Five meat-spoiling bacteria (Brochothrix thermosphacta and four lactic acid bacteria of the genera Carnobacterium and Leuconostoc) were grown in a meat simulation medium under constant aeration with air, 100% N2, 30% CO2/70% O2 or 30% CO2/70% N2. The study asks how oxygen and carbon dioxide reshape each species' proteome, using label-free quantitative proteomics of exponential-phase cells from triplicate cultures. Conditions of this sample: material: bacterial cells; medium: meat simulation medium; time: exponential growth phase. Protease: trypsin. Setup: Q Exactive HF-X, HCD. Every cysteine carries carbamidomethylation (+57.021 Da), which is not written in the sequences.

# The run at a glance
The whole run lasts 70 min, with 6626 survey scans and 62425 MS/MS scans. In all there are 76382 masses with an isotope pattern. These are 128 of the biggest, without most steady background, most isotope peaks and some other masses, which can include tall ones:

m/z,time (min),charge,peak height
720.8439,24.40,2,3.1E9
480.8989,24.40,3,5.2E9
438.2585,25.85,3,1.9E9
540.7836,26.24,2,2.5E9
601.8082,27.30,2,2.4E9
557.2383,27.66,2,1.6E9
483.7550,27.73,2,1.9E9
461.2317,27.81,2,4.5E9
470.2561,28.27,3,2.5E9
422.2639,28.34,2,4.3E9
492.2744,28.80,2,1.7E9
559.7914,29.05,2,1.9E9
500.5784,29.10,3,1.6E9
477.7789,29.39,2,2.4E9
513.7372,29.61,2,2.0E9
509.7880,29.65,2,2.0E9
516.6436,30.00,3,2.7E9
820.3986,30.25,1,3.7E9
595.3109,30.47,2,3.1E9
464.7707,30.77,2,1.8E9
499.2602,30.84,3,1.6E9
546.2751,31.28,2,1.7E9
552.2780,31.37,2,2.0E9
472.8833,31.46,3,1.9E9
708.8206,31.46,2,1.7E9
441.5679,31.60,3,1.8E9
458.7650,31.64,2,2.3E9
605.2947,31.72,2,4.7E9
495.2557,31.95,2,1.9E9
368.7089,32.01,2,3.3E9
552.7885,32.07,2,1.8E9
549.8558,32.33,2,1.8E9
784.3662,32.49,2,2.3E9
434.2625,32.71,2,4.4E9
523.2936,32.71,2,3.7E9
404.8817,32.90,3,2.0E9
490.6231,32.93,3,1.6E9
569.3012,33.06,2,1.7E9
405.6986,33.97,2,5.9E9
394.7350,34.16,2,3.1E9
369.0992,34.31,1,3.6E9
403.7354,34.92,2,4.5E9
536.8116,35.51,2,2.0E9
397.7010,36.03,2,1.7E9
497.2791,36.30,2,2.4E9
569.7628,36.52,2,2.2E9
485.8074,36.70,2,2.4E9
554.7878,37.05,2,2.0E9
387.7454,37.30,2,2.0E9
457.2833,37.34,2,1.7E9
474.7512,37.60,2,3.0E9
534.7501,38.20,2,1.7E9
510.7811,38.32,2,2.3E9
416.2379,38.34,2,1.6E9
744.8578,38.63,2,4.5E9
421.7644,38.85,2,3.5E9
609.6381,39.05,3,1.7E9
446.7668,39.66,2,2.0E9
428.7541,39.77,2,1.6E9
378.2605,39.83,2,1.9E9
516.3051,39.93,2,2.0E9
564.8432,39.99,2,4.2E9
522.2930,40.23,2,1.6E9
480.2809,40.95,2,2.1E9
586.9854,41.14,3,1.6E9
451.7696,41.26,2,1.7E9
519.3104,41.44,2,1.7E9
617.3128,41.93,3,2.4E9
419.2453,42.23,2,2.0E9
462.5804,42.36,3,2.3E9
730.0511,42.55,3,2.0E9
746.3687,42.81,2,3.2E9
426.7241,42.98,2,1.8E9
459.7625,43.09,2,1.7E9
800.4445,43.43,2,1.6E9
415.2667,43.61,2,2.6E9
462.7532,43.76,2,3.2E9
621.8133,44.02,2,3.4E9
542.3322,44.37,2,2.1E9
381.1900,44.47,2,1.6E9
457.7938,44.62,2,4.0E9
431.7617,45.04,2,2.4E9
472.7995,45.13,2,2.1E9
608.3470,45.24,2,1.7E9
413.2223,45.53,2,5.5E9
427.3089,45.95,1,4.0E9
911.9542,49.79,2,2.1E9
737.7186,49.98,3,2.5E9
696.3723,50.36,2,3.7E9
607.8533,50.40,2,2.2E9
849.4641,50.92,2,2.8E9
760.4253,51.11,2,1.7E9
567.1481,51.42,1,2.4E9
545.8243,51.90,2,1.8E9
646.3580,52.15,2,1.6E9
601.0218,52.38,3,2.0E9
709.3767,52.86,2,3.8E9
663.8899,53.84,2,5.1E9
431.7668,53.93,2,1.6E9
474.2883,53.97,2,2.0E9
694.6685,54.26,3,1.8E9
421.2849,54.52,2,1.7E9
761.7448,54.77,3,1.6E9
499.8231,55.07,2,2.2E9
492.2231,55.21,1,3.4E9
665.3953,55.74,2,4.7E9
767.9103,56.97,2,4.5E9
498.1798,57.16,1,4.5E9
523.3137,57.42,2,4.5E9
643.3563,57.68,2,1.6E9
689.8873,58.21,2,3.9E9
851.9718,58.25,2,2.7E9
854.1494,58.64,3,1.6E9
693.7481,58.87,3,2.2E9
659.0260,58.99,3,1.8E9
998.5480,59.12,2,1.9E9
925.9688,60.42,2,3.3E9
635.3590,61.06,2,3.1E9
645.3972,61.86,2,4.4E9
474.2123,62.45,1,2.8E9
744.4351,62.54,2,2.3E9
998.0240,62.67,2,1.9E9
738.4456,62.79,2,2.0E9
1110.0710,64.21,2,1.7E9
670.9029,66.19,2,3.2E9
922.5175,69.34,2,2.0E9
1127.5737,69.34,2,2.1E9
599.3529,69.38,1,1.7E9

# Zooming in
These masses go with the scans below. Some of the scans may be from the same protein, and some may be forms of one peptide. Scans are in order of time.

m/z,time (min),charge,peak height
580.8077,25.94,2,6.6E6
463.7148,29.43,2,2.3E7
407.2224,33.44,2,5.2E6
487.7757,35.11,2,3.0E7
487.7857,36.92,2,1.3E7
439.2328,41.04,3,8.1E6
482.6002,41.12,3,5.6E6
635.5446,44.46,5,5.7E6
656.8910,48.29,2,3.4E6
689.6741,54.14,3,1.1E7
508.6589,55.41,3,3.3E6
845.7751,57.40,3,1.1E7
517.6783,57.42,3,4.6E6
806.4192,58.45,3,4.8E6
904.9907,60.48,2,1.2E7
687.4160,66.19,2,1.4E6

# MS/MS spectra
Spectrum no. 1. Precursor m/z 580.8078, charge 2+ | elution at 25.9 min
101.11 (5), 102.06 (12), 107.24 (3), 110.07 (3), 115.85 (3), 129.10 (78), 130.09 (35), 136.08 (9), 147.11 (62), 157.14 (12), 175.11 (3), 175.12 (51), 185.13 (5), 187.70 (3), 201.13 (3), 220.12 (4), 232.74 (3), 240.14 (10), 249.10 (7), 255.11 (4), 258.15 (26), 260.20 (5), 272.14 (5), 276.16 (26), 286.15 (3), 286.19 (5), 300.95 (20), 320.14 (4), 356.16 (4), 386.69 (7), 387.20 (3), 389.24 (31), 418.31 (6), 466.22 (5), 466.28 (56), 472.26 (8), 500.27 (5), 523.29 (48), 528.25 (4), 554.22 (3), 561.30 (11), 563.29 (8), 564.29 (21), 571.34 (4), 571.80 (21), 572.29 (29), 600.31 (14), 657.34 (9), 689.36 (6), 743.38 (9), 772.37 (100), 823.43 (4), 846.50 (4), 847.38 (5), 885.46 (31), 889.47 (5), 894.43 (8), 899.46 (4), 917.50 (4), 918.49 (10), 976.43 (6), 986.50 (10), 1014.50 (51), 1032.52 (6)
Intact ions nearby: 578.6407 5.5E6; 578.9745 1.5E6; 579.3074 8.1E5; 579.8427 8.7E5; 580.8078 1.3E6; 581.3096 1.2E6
Labelled peaks:
101.11  K immonium
102.06  E immonium
129.10  y1-H2O
130.09  y1-NH3
147.11  y1
201.13  internal-TV
255.11  b2-NH3
258.15  y2-H2O
272.14  b2
276.16  y2
286.15  internal-GDI
356.16  b3-NH3
386.69  b7(2+)
389.24  y3
472.26  b4
523.29  y9(2+)
561.30  y5
571.80  precursor-H2O(2+)
572.29  precursor-NH3(2+)
600.31  b5
657.34  b6
689.36  y6
772.37  b7
885.46  b8
889.47  y8
986.50  a9
1014.50  b9
Putative peptide: DRTVQGDIEK
Conf.: 99%
From: tRNA pseudouridine synthase A (truA, A0AAW9JSE9)

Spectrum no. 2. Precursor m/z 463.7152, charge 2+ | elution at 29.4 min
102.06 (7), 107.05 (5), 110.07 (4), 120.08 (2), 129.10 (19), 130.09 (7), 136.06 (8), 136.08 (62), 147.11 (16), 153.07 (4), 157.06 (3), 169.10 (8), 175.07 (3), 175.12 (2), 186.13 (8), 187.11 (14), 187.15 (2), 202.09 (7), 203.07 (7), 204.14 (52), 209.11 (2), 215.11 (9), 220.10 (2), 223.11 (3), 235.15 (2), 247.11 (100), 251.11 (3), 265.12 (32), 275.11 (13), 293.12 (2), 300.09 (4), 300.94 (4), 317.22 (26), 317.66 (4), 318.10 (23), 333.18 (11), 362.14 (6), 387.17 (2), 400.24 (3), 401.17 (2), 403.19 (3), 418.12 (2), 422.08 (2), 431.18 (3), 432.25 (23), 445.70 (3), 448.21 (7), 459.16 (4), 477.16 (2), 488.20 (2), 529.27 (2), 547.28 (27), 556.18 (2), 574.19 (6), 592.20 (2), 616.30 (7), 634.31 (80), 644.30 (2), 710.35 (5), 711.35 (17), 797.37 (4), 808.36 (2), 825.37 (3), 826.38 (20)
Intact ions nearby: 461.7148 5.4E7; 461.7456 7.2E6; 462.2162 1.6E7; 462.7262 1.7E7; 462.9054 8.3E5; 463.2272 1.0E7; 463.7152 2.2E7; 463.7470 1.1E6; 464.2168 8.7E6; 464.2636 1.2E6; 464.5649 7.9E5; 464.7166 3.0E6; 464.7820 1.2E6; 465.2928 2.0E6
Labelled peaks:
102.06  a1
129.10  y1-H2O
130.09  y1-NH3
136.08  Y immonium
147.11  y1
175.07  internal-SD-CO
186.13  y2-H2O
187.11  y2-NH3
203.07  internal-SD
204.14  y2
223.11  internal-YS-CO
251.11  internal-YS
265.12  a2
275.11  b2-H2O
293.12  b2
300.09  internal-SDD-H2O
317.22  y3
317.66  y6(2+)
318.10  internal-SDD
362.14  b3-H2O
401.17  internal-DDLG
432.25  y4
477.16  b4-H2O
529.27  y5-H2O
547.28  y5
592.20  b5-H2O
616.30  y6-H2O
634.31  y6
797.37  y7
Putative peptide: EYSDDLGK
Conf.: 99%
From: DegV family protein (RAK27_17115, A0AAW9K973)
Likely interfering peptide: VDYVDGEK/2 at m/z 462.72, with b2 215.11, y3 333.18, y4 448.21, y6 710.35, y7 825.37

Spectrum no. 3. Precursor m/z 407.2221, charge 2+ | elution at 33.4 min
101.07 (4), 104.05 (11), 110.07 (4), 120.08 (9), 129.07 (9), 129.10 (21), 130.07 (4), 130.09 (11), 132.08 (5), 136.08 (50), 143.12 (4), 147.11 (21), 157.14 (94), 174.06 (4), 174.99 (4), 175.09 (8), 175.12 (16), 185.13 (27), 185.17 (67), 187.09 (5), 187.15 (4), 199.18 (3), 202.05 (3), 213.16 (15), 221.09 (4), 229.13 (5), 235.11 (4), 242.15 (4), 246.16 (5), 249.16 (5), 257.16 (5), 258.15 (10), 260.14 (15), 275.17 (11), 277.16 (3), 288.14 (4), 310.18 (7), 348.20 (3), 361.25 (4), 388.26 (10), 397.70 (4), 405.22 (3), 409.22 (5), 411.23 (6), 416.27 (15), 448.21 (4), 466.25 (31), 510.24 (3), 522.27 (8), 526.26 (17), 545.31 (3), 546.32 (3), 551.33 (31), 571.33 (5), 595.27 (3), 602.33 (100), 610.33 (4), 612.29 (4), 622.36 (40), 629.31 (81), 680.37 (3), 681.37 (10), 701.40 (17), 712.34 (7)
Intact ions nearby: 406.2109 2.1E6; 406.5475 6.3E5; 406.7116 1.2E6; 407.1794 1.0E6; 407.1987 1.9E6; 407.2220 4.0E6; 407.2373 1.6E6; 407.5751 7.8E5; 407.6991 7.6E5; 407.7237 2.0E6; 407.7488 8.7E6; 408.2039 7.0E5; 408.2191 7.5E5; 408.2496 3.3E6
Labelled peaks:
136.08  Y immonium
157.14  a2
175.12  y1
185.13  b2
229.13  y2-NH3
246.16  y2
348.20  b3
405.22  b4
409.22  y3
466.25  y4
612.29  y5-NH3
629.31  y5
Putative peptide: AIYGYAR
Conf.: 99%
From: Resolvase protein (BN424_pa0056, A0A1Z5AXC2)
Likely interfering peptide: LVGEGIAR/2 at m/z 407.75, with b2 213.16, y4 416.27, y5 545.31, y6 602.33, y7 701.40

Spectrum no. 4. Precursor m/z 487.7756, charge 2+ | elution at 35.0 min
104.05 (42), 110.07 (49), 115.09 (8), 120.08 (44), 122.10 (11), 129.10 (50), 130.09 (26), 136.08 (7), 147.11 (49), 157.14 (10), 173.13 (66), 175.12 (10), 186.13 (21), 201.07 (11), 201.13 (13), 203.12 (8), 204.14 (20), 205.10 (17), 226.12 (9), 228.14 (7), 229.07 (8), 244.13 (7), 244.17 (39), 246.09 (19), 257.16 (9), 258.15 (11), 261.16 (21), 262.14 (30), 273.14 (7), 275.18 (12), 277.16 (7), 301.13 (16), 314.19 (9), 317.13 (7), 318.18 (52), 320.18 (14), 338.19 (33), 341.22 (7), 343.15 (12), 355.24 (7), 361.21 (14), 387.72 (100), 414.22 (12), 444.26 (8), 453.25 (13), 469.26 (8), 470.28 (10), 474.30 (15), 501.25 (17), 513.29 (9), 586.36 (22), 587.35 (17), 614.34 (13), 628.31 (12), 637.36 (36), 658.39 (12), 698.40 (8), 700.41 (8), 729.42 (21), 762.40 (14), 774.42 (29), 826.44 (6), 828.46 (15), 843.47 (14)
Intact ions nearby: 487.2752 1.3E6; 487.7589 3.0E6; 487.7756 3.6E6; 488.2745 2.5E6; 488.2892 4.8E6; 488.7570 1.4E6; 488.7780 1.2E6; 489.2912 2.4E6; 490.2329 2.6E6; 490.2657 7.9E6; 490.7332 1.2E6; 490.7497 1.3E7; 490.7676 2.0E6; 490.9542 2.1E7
Labelled peaks:
110.07  H immonium
129.10  y1-H2O
130.09  y1-NH3
136.08  Y immonium
147.11  y1
173.13  a2
201.13  b2
244.13  y2-H2O
262.14  y2
273.14  internal-HY-CO
277.16  internal-YL
301.13  internal-HY
320.18  b3-H2O
338.19  b3
361.21  y3
387.72  y6(2+)
414.22  internal-LHY
444.26  y7(2+)
474.30  y4
501.25  b4
513.29  internal-HYLV
614.34  b5
637.36  y5
774.42  y6
Putative peptide: SLHYLVDK
Conf.: 99%
From: DegV family protein (RAK27_17115, A0AAW9K973)

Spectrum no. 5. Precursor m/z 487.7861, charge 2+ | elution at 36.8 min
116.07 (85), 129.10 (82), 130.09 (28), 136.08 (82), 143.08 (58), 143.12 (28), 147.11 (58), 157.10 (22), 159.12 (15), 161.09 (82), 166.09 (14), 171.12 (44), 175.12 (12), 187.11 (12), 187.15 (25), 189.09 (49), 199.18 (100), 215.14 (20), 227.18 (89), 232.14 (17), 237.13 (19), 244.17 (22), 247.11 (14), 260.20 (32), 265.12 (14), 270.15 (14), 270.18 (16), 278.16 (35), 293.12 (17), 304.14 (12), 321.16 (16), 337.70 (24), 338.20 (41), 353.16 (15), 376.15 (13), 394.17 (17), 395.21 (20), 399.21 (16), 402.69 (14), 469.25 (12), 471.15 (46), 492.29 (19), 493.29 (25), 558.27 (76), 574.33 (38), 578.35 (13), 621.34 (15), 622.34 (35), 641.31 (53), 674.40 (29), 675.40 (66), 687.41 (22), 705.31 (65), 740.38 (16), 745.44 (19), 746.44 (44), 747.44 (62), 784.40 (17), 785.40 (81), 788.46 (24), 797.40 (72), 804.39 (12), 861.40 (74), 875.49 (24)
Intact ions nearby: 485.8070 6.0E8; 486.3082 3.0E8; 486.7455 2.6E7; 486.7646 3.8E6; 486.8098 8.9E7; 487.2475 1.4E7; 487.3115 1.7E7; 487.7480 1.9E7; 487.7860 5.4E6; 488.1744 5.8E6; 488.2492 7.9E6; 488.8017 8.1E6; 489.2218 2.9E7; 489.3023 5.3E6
Labelled peaks:
129.10  y1-H2O
130.09  y1-NH3
147.11  y1
159.12  a2
187.11  b2
260.20  y2
270.15  b3-H2O
574.33  y5
687.41  y6
788.46  y7
875.49  y8
Putative peptide: VSTLGQELK
Conf.: 90%
From: Resolvase protein (BN424_pa0056, A0A1Z5AXC2)

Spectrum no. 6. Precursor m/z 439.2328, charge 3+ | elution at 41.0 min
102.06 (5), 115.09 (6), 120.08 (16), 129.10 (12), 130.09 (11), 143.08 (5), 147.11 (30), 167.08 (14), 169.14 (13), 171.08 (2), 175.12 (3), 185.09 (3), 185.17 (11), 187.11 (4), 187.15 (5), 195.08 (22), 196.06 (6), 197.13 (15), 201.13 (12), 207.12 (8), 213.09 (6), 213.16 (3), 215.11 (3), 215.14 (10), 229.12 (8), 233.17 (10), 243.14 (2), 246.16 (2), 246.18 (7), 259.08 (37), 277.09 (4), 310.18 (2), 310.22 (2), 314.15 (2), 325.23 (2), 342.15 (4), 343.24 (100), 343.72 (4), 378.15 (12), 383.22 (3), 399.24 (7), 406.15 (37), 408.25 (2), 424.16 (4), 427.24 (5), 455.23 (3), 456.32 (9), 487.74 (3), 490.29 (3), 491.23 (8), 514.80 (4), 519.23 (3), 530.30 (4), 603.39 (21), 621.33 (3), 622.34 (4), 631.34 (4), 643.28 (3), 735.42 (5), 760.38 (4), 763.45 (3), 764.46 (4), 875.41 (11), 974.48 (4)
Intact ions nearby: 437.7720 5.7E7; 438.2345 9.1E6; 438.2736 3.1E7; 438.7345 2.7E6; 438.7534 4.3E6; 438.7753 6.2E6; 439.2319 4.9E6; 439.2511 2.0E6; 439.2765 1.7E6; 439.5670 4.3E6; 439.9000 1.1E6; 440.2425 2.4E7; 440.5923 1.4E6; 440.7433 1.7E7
Labelled peaks:
102.06  E immonium
120.08  F immonium
175.12  y1
201.13  a2
229.12  b2
246.16  y2
383.22  y3
487.74  y8(2+)
631.34  y5
760.38  y6
875.41  y7
974.48  y8
Putative peptide: VEIVDETFHAR
Conf.: 90%
From: tRNA pseudouridine synthase A (truA, A0AAW9JSE9)

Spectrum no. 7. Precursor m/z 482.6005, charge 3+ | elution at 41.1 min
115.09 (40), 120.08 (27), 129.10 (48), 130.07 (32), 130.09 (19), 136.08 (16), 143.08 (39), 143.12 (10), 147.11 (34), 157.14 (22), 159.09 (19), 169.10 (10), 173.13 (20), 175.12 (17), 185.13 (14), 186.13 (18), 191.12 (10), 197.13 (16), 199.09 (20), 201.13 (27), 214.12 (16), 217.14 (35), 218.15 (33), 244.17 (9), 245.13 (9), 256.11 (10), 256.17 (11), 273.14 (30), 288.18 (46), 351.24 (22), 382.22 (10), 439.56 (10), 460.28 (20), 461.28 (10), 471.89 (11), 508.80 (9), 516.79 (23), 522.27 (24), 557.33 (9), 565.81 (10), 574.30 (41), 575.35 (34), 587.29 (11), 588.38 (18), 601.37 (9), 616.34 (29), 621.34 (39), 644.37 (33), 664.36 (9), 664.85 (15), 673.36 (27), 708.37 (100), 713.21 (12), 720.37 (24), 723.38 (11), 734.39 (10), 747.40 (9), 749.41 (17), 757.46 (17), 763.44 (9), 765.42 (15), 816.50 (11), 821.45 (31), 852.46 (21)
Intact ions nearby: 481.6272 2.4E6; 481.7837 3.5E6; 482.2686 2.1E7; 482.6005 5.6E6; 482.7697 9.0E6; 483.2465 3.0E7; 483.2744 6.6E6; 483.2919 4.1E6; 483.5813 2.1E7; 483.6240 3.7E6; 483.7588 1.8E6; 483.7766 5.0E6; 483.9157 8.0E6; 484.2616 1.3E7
Labelled peaks:
120.08  F immonium
175.12  y1
186.13  a2
214.12  b2
288.18  y4(2+)
460.28  y3-H2O
508.80  y8(2+)
565.81  y9(2+)
575.35  y4
616.34  y10(2+)
664.36  y11-H2O(2+)
664.85  y11-NH3(2+)
673.36  y11(2+)
Putative peptide: VNTNQVVDPFRR via the M+1 peak
Conf.: 85%
From: tRNA pseudouridine synthase A (truA, A0AAW9JSE9)

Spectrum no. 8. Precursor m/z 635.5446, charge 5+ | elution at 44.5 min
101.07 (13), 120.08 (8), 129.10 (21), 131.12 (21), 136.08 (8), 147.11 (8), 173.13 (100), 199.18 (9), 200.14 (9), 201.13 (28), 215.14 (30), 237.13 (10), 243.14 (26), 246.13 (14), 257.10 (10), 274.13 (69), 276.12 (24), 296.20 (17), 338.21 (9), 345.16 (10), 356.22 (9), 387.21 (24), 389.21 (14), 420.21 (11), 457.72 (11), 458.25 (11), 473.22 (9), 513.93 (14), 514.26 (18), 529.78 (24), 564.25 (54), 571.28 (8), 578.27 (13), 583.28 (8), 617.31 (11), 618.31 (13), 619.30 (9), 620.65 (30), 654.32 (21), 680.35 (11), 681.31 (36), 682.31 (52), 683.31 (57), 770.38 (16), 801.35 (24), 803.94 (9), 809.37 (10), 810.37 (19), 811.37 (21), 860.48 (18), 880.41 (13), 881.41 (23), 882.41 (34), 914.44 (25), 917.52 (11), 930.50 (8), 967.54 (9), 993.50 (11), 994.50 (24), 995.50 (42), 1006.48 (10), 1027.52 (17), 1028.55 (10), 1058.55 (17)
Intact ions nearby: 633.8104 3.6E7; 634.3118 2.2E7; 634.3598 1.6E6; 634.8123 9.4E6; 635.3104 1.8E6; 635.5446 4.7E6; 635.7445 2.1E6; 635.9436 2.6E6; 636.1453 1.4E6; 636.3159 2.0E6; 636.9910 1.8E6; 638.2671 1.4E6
Labelled peaks:
101.07  Q immonium
129.10  y1-H2O
147.11  y1
173.13  a2
201.13  b2
529.78  y9(2+)
803.94  y15(2+)
860.48  y16(2+)
930.50  b17(2+)
967.54  y18(2+)
1058.55  y9
Putative peptide: TVEGLRDPENQTIIVGHVGVPEEAEEVKK via the M+1 peak
Conf.: 90%
From: DegV family protein (RAK27_17115, A0AAW9K973)

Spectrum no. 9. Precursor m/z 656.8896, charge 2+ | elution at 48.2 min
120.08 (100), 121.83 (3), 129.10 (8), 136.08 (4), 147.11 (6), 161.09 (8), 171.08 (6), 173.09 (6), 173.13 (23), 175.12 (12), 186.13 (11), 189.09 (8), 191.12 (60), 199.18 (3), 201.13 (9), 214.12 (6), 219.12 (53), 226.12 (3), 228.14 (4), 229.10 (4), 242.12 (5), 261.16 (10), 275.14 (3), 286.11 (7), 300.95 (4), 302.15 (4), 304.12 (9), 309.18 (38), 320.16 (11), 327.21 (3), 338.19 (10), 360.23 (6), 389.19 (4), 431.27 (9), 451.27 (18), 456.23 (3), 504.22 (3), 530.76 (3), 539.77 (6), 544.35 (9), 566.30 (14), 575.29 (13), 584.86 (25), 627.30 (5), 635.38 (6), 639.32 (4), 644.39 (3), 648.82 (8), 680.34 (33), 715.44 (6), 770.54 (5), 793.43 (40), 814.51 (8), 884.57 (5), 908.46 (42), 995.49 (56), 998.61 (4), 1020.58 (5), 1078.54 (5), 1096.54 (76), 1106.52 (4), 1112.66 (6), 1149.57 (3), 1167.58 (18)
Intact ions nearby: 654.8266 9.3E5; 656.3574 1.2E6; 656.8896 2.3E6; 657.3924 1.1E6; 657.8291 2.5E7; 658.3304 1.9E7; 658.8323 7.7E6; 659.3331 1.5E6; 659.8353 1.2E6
Labelled peaks:
129.10  y1-H2O
147.11  y1
173.13  a2
201.13  b2
261.16  y2
360.23  y3
431.27  y4
544.35  y5
639.32  b6-NH3
884.57  y8
998.61  y9
1112.66  y10
Putative peptide: SLNNNIILAVNK
Conf.: 90%
From: PRD domain-containing protein (RAK27_00305, A0AAW9JWL8)
Likely interfering peptide: FATSDLNDLYR/2 at m/z 657.83, with y1 175.12, b2 219.12, b3 320.16, y2 338.19, y3 451.27, y4 566.30, y5 680.34, y6 793.43, y7 908.46, y8 995.49, y9 1096.54, y10 1167.58

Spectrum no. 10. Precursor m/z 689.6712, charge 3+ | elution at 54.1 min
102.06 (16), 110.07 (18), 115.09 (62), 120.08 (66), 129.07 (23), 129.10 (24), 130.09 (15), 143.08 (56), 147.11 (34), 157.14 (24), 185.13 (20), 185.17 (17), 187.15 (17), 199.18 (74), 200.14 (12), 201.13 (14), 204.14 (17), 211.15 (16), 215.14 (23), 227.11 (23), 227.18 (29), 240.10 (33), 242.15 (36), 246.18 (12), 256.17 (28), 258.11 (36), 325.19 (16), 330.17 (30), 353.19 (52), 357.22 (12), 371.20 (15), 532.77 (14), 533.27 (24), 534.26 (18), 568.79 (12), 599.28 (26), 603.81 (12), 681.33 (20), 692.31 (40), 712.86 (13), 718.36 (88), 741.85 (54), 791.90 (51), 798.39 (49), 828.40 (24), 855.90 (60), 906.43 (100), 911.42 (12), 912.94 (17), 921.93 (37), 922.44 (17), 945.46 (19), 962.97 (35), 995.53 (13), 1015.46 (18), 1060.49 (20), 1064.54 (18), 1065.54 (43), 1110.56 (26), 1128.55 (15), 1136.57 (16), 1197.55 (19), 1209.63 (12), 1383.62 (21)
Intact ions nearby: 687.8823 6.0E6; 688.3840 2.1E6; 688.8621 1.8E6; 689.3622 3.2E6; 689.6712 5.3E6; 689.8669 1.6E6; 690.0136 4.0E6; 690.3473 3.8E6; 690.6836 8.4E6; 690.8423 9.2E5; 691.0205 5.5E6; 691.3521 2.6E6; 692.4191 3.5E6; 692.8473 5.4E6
Labelled peaks:
102.06  E immonium
110.07  H immonium
115.09  a2
120.08  F immonium
129.10  y1-H2O
130.09  y1-NH3
143.08  b2
147.11  y1
157.14  internal-AL-CO
185.13  internal-AL
187.15  internal-LT-CO
215.14  internal-LT
246.18  y2
256.17  b3
330.17  internal-LTD
357.22  b4
599.28  y10(2+)
692.31  y12(2+)
741.85  y13(2+)
798.39  y7
855.90  y15(2+)
906.43  y16(2+)
911.42  b17(2+)
945.46  y8
962.97  y17(2+)
1060.49  y9
1197.55  y10
1383.62  y12
Putative peptide: AALTDIVGEHDFSSFCAVK
Conf.: 90%
From: tRNA pseudouridine synthase A (truA, A0AAW9JSE9)
Likely interfering peptide: EQLIFPEVDYDTVDKVR/3 at m/z 689.36, with b2 258.11, b3 371.20, y8 995.53, y9 1110.56, y10 1209.63

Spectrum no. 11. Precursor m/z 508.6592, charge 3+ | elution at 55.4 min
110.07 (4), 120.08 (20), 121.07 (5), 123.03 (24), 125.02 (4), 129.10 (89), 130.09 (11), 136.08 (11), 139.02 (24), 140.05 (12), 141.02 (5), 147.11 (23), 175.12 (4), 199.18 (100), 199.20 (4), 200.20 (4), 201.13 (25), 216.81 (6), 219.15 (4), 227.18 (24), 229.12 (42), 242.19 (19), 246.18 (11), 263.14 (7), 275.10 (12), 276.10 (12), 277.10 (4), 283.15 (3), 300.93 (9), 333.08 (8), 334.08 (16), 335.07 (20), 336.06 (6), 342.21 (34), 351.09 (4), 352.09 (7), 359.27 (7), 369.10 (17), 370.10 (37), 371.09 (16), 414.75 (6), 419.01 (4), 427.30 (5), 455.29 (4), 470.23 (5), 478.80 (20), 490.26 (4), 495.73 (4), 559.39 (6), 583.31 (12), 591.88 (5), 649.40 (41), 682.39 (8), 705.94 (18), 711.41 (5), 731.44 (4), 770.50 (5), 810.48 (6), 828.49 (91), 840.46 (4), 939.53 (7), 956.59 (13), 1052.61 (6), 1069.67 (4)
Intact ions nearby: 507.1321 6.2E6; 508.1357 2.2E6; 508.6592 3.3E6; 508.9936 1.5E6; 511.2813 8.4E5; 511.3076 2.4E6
Labelled peaks:
129.10  y1-H2O
130.09  y1-NH3
147.11  y1
199.18  a2
201.13  internal-TV
227.18  b2
229.12  internal-LD
242.19  internal-LK
246.18  y2
342.21  b3
359.27  y3
414.75  y8(2+)
427.30  a4
455.29  b4
470.23  internal-PGDTV
478.80  y9(2+)
559.39  y5
583.31  internal-PGDTVL
591.88  y11(2+)
649.40  y12(2+)
705.94  y13(2+)
731.44  y7
810.48  y8-H2O
828.49  y8
956.59  y9
1069.67  y10
Putative peptide: LLDLLKPGDTVLVK
Conf.: 99%
From: Resolvase protein (BN424_pa0056, A0A1Z5AXC2)

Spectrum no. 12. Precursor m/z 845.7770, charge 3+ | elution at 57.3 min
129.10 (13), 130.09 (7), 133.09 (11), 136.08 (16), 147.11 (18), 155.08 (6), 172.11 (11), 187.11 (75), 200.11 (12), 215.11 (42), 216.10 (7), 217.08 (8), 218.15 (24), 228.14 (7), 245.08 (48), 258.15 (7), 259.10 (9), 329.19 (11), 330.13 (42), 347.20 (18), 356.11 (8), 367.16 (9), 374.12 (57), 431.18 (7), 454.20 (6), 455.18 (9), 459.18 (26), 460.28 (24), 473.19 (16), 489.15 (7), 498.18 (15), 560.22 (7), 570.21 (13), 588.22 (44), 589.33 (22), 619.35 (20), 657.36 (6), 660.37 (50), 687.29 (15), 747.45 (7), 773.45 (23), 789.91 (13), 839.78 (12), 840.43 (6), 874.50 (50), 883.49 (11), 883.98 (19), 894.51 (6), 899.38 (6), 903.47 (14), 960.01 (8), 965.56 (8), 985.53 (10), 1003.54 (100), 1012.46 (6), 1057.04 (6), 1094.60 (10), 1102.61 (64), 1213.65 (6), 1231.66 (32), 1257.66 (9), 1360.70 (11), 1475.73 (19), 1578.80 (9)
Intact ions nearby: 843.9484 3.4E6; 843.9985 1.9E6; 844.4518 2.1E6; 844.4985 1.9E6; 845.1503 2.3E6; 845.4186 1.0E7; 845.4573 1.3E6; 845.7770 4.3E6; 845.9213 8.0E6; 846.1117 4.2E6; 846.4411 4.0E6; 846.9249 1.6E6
Labelled peaks:
129.10  y1-H2O
130.09  y1-NH3
136.08  Y immonium
147.11  y1
172.11  a2
200.11  b2
258.15  y2-H2O
619.35  y5
747.45  y6
789.91  y13(2+)
839.78  precursor-H2O(3+)
894.51  y7
903.47  y15(2+)
960.01  y16(2+)
965.56  y8
1094.60  y9
1257.66  y10
1578.80  y13
Putative peptide: QATTSQINIGTYYEAFKPFVEK
Conf.: 99%
From: DegV family protein (RAK27_17115, A0AAW9K973)

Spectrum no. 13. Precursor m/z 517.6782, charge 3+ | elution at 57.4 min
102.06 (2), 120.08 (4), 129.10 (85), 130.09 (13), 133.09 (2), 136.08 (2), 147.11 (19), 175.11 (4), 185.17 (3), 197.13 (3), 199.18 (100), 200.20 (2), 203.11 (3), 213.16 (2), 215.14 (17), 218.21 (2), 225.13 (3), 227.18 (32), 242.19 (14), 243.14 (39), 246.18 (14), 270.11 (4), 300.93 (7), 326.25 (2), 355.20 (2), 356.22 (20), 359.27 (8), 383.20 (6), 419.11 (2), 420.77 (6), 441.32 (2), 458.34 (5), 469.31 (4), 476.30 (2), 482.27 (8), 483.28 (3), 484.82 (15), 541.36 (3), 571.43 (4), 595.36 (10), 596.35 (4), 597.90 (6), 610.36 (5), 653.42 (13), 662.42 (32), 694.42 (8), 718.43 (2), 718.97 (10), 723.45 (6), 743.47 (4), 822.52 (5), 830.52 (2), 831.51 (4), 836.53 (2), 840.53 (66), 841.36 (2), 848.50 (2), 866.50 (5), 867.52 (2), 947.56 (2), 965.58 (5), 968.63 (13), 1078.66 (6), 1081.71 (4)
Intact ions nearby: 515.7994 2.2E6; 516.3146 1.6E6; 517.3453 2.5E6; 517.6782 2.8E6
Labelled peaks:
102.06  E immonium
129.10  y1-H2O
130.09  y1-NH3
147.11  y1
185.17  internal-IV-CO
199.18  a2
213.16  internal-IV
215.14  internal-LE-CO
225.13  internal-LE-H2O
227.18  b2
242.19  internal-IK
243.14  internal-LE
246.18  y2
270.11  internal-PGD
326.25  internal-IVL
356.22  b3
359.27  y3
383.20  internal-PGDI
420.77  y8(2+)
441.32  y4-NH3
458.34  y4
469.31  b4
476.30  y9-NH3(2+)
482.27  internal-PGDIV
484.82  y9(2+)
541.36  y10(2+)
571.43  y5
595.36  internal-PGDIVL
597.90  y11(2+)
653.42  y12-H2O(2+)
662.42  y12(2+)
718.97  y13(2+)
743.47  y7
822.52  y8-H2O
840.53  y8
968.63  y9
1081.71  y10
Putative peptide: LLELIKPGDIVLVK via the M+1 peak
Conf.: 99%
From: a variant or close relative of Resolvase protein (BN424_pa0056, A0A1Z5AXC2)

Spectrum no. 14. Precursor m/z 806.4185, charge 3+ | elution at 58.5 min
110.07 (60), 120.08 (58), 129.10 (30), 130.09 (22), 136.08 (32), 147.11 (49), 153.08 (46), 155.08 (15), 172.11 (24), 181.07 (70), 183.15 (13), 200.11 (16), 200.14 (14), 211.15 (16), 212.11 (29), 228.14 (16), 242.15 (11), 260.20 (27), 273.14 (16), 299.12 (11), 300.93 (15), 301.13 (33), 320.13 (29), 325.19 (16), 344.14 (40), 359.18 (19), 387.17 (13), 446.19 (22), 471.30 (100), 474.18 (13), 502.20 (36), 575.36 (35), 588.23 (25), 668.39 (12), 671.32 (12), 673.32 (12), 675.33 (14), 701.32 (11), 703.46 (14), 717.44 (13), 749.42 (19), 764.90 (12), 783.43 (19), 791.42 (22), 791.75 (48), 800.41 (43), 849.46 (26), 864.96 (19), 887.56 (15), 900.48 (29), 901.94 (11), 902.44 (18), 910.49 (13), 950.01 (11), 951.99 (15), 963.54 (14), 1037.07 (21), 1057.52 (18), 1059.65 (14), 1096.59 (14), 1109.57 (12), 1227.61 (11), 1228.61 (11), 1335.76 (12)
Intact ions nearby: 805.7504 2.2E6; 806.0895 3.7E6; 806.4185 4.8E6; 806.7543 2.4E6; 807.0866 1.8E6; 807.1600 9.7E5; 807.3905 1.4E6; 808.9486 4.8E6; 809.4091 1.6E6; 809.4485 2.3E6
Labelled peaks:
120.08  F immonium
129.10  y1-H2O
130.09  y1-NH3
136.08  Y immonium
147.11  y1
172.11  a2
200.11  b2
260.20  y2
320.13  internal-GFD
387.17  b4-NH3
502.20  b5-NH3
575.36  y5
671.32  b7-H2O
703.46  y6
783.43  y13(2+)
800.41  precursor-H2O(3+)
864.96  y14(2+)
900.48  y15(2+)
950.01  y16(2+)
1059.65  y9
1109.57  y19(2+)
1335.76  y11
Putative peptide: QAGFDVAYTEFEDLQKPAFIK
Conf.: 90%
From: NADH oxidase (RAK27_10665, A0AAW9JZT0)

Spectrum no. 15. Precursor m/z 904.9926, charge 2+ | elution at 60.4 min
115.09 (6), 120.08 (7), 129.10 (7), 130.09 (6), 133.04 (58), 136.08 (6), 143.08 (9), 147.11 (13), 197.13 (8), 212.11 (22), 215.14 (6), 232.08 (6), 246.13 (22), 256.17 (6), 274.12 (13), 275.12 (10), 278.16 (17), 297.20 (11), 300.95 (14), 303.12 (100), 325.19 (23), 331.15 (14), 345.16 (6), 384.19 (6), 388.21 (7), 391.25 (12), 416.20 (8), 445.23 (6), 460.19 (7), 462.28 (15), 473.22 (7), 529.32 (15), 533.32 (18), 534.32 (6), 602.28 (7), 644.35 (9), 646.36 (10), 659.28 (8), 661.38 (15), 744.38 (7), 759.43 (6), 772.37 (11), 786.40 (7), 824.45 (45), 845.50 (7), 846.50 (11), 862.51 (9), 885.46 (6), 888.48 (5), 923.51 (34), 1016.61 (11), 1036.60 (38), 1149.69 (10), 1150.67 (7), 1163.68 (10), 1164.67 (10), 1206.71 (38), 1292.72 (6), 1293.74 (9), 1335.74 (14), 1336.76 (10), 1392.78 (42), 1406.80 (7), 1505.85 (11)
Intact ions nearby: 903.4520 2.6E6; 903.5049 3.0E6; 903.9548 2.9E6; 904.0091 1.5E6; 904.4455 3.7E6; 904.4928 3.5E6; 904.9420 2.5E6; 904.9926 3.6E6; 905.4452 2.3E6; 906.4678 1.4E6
Labelled peaks:
115.09  a2
129.10  y1-H2O
130.09  y1-NH3
133.04  C(cam) immonium
136.08  Y immonium
143.08  b2
147.11  y1
232.08  internal-AC
246.13  internal-CL-CO
256.17  internal-AAL
274.12  internal-CL
275.12  a3
278.16  y2
303.12  b3
331.15  internal-CLG
345.16  internal-ACL
388.21  a4
391.25  y3
416.20  b4
445.23  a5
462.28  y4
473.22  b5
533.32  y5
602.28  b6
644.35  y6-NH3
659.28  b7
661.38  y6
744.38  a8
772.37  b8
824.45  y7
885.46  b9
923.51  y8
1036.60  y9
1149.69  y10
1206.71  y11
1335.74  y12
1392.78  y13
1505.85  y14
Putative peptide: AACLGEGLLVYQAALMK via the M+1 peak
Conf.: 99%
From: DegV family protein (RAK27_17115, A0AAW9K973)

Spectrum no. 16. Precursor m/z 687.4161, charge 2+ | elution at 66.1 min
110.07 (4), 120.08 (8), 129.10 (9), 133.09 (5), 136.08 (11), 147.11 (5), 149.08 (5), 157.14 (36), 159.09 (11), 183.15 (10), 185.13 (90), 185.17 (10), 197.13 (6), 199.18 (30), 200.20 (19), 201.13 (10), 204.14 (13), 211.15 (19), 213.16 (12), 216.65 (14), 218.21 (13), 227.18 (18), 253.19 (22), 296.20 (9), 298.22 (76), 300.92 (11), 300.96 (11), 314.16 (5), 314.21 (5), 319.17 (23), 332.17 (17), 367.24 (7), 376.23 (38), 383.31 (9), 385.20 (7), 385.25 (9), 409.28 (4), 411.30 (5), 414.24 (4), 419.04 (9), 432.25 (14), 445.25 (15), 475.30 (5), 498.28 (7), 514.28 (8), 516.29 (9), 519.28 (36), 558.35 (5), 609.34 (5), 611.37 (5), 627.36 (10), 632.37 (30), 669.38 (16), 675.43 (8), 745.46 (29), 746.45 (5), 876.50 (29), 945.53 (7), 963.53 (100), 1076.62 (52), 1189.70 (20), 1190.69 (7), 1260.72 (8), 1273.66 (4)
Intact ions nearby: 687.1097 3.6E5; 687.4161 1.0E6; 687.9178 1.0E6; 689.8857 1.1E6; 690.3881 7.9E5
Labelled peaks:
129.10  y1-H2O
147.11  y1
157.14  a2
185.13  b2
199.18  internal-II-CO
201.13  internal-IS
204.14  y2
227.18  internal-II
296.20  internal-IIS-H2O
298.22  b3
314.16  internal-ISM-H2O
314.21  internal-IIS
319.17  y3
332.17  internal-ISM
383.31  a4
385.25  internal-AIIS
411.30  b4
414.24  y4-H2O
432.25  y4
445.25  internal-IISM
519.28  y5
611.37  b6-H2O
632.37  y6
745.46  y7
876.50  y8
963.53  y9
1076.62  y10
1189.70  y11
Putative peptide: IAIISMIISIDGK
Conf.: 99%
From: DegV family protein (RAK27_17115, A0AAW9K973)

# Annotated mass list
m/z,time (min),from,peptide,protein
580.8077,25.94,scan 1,DRTVQGDIEK,truA
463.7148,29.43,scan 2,EYSDDLGK,DegV family protein (A0AAW9K973)
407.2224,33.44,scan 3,AIYGYAR,Resolvase protein (A0A1Z5AXC2)
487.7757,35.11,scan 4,SLHYLVDK,DegV family protein (A0AAW9K973)
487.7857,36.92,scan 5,VSTLGQELK,Resolvase protein (A0A1Z5AXC2)
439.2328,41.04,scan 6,VEIVDETFHAR,truA
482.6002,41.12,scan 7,VNTNQVVDPFRR via the M+1 peak,truA
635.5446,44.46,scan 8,TVEGLRDPENQTIIVGHVGVPEEAEEVKK via the M+1 peak,DegV family protein (A0AAW9K973)
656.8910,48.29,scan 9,SLNNNIILAVNK,PRD domain-containing protein (A0AAW9JWL8)
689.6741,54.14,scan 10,AALTDIVGEHDFSSFCAVK,truA
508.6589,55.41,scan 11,LLDLLKPGDTVLVK,Resolvase protein (A0A1Z5AXC2)
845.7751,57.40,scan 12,QATTSQINIGTYYEAFKPFVEK,DegV family protein (A0AAW9K973)
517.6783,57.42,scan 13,LLELIKPGDIVLVK via the M+1 peak,a variant or close relative of Resolvase protein (A0A1Z5AXC2)
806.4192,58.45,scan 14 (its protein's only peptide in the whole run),QAGFDVAYTEFEDLQKPAFIK,NADH oxidase (A0AAW9JZT0) (rests on one peptide)
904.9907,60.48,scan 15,AACLGEGLLVYQAALMK via the M+1 peak,DegV family protein (A0AAW9K973)
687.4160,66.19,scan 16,IAIISMIISIDGK,DegV family protein (A0AAW9K973)

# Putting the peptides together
- Scans 1, 6, 7 and 10: 4 peptides of tRNA pseudouridine synthase A (truA, A0AAW9JSE9). These scans cover residues 26-35, 95-105, 117-128 and 145-163 of its 272 residues.
- Scans 2, 4, 8, 12, 15 and 16: 6 peptides of DegV family protein (RAK27_17115, A0AAW9K973). These scans cover residues 23-43, 59-80, 123-139 and 214-250 of its 289 residues.
- Scans 3, 5, 11 and 13: 4 peptides of Resolvase protein (BN424_pa0056, A0A1Z5AXC2) or of its close relatives.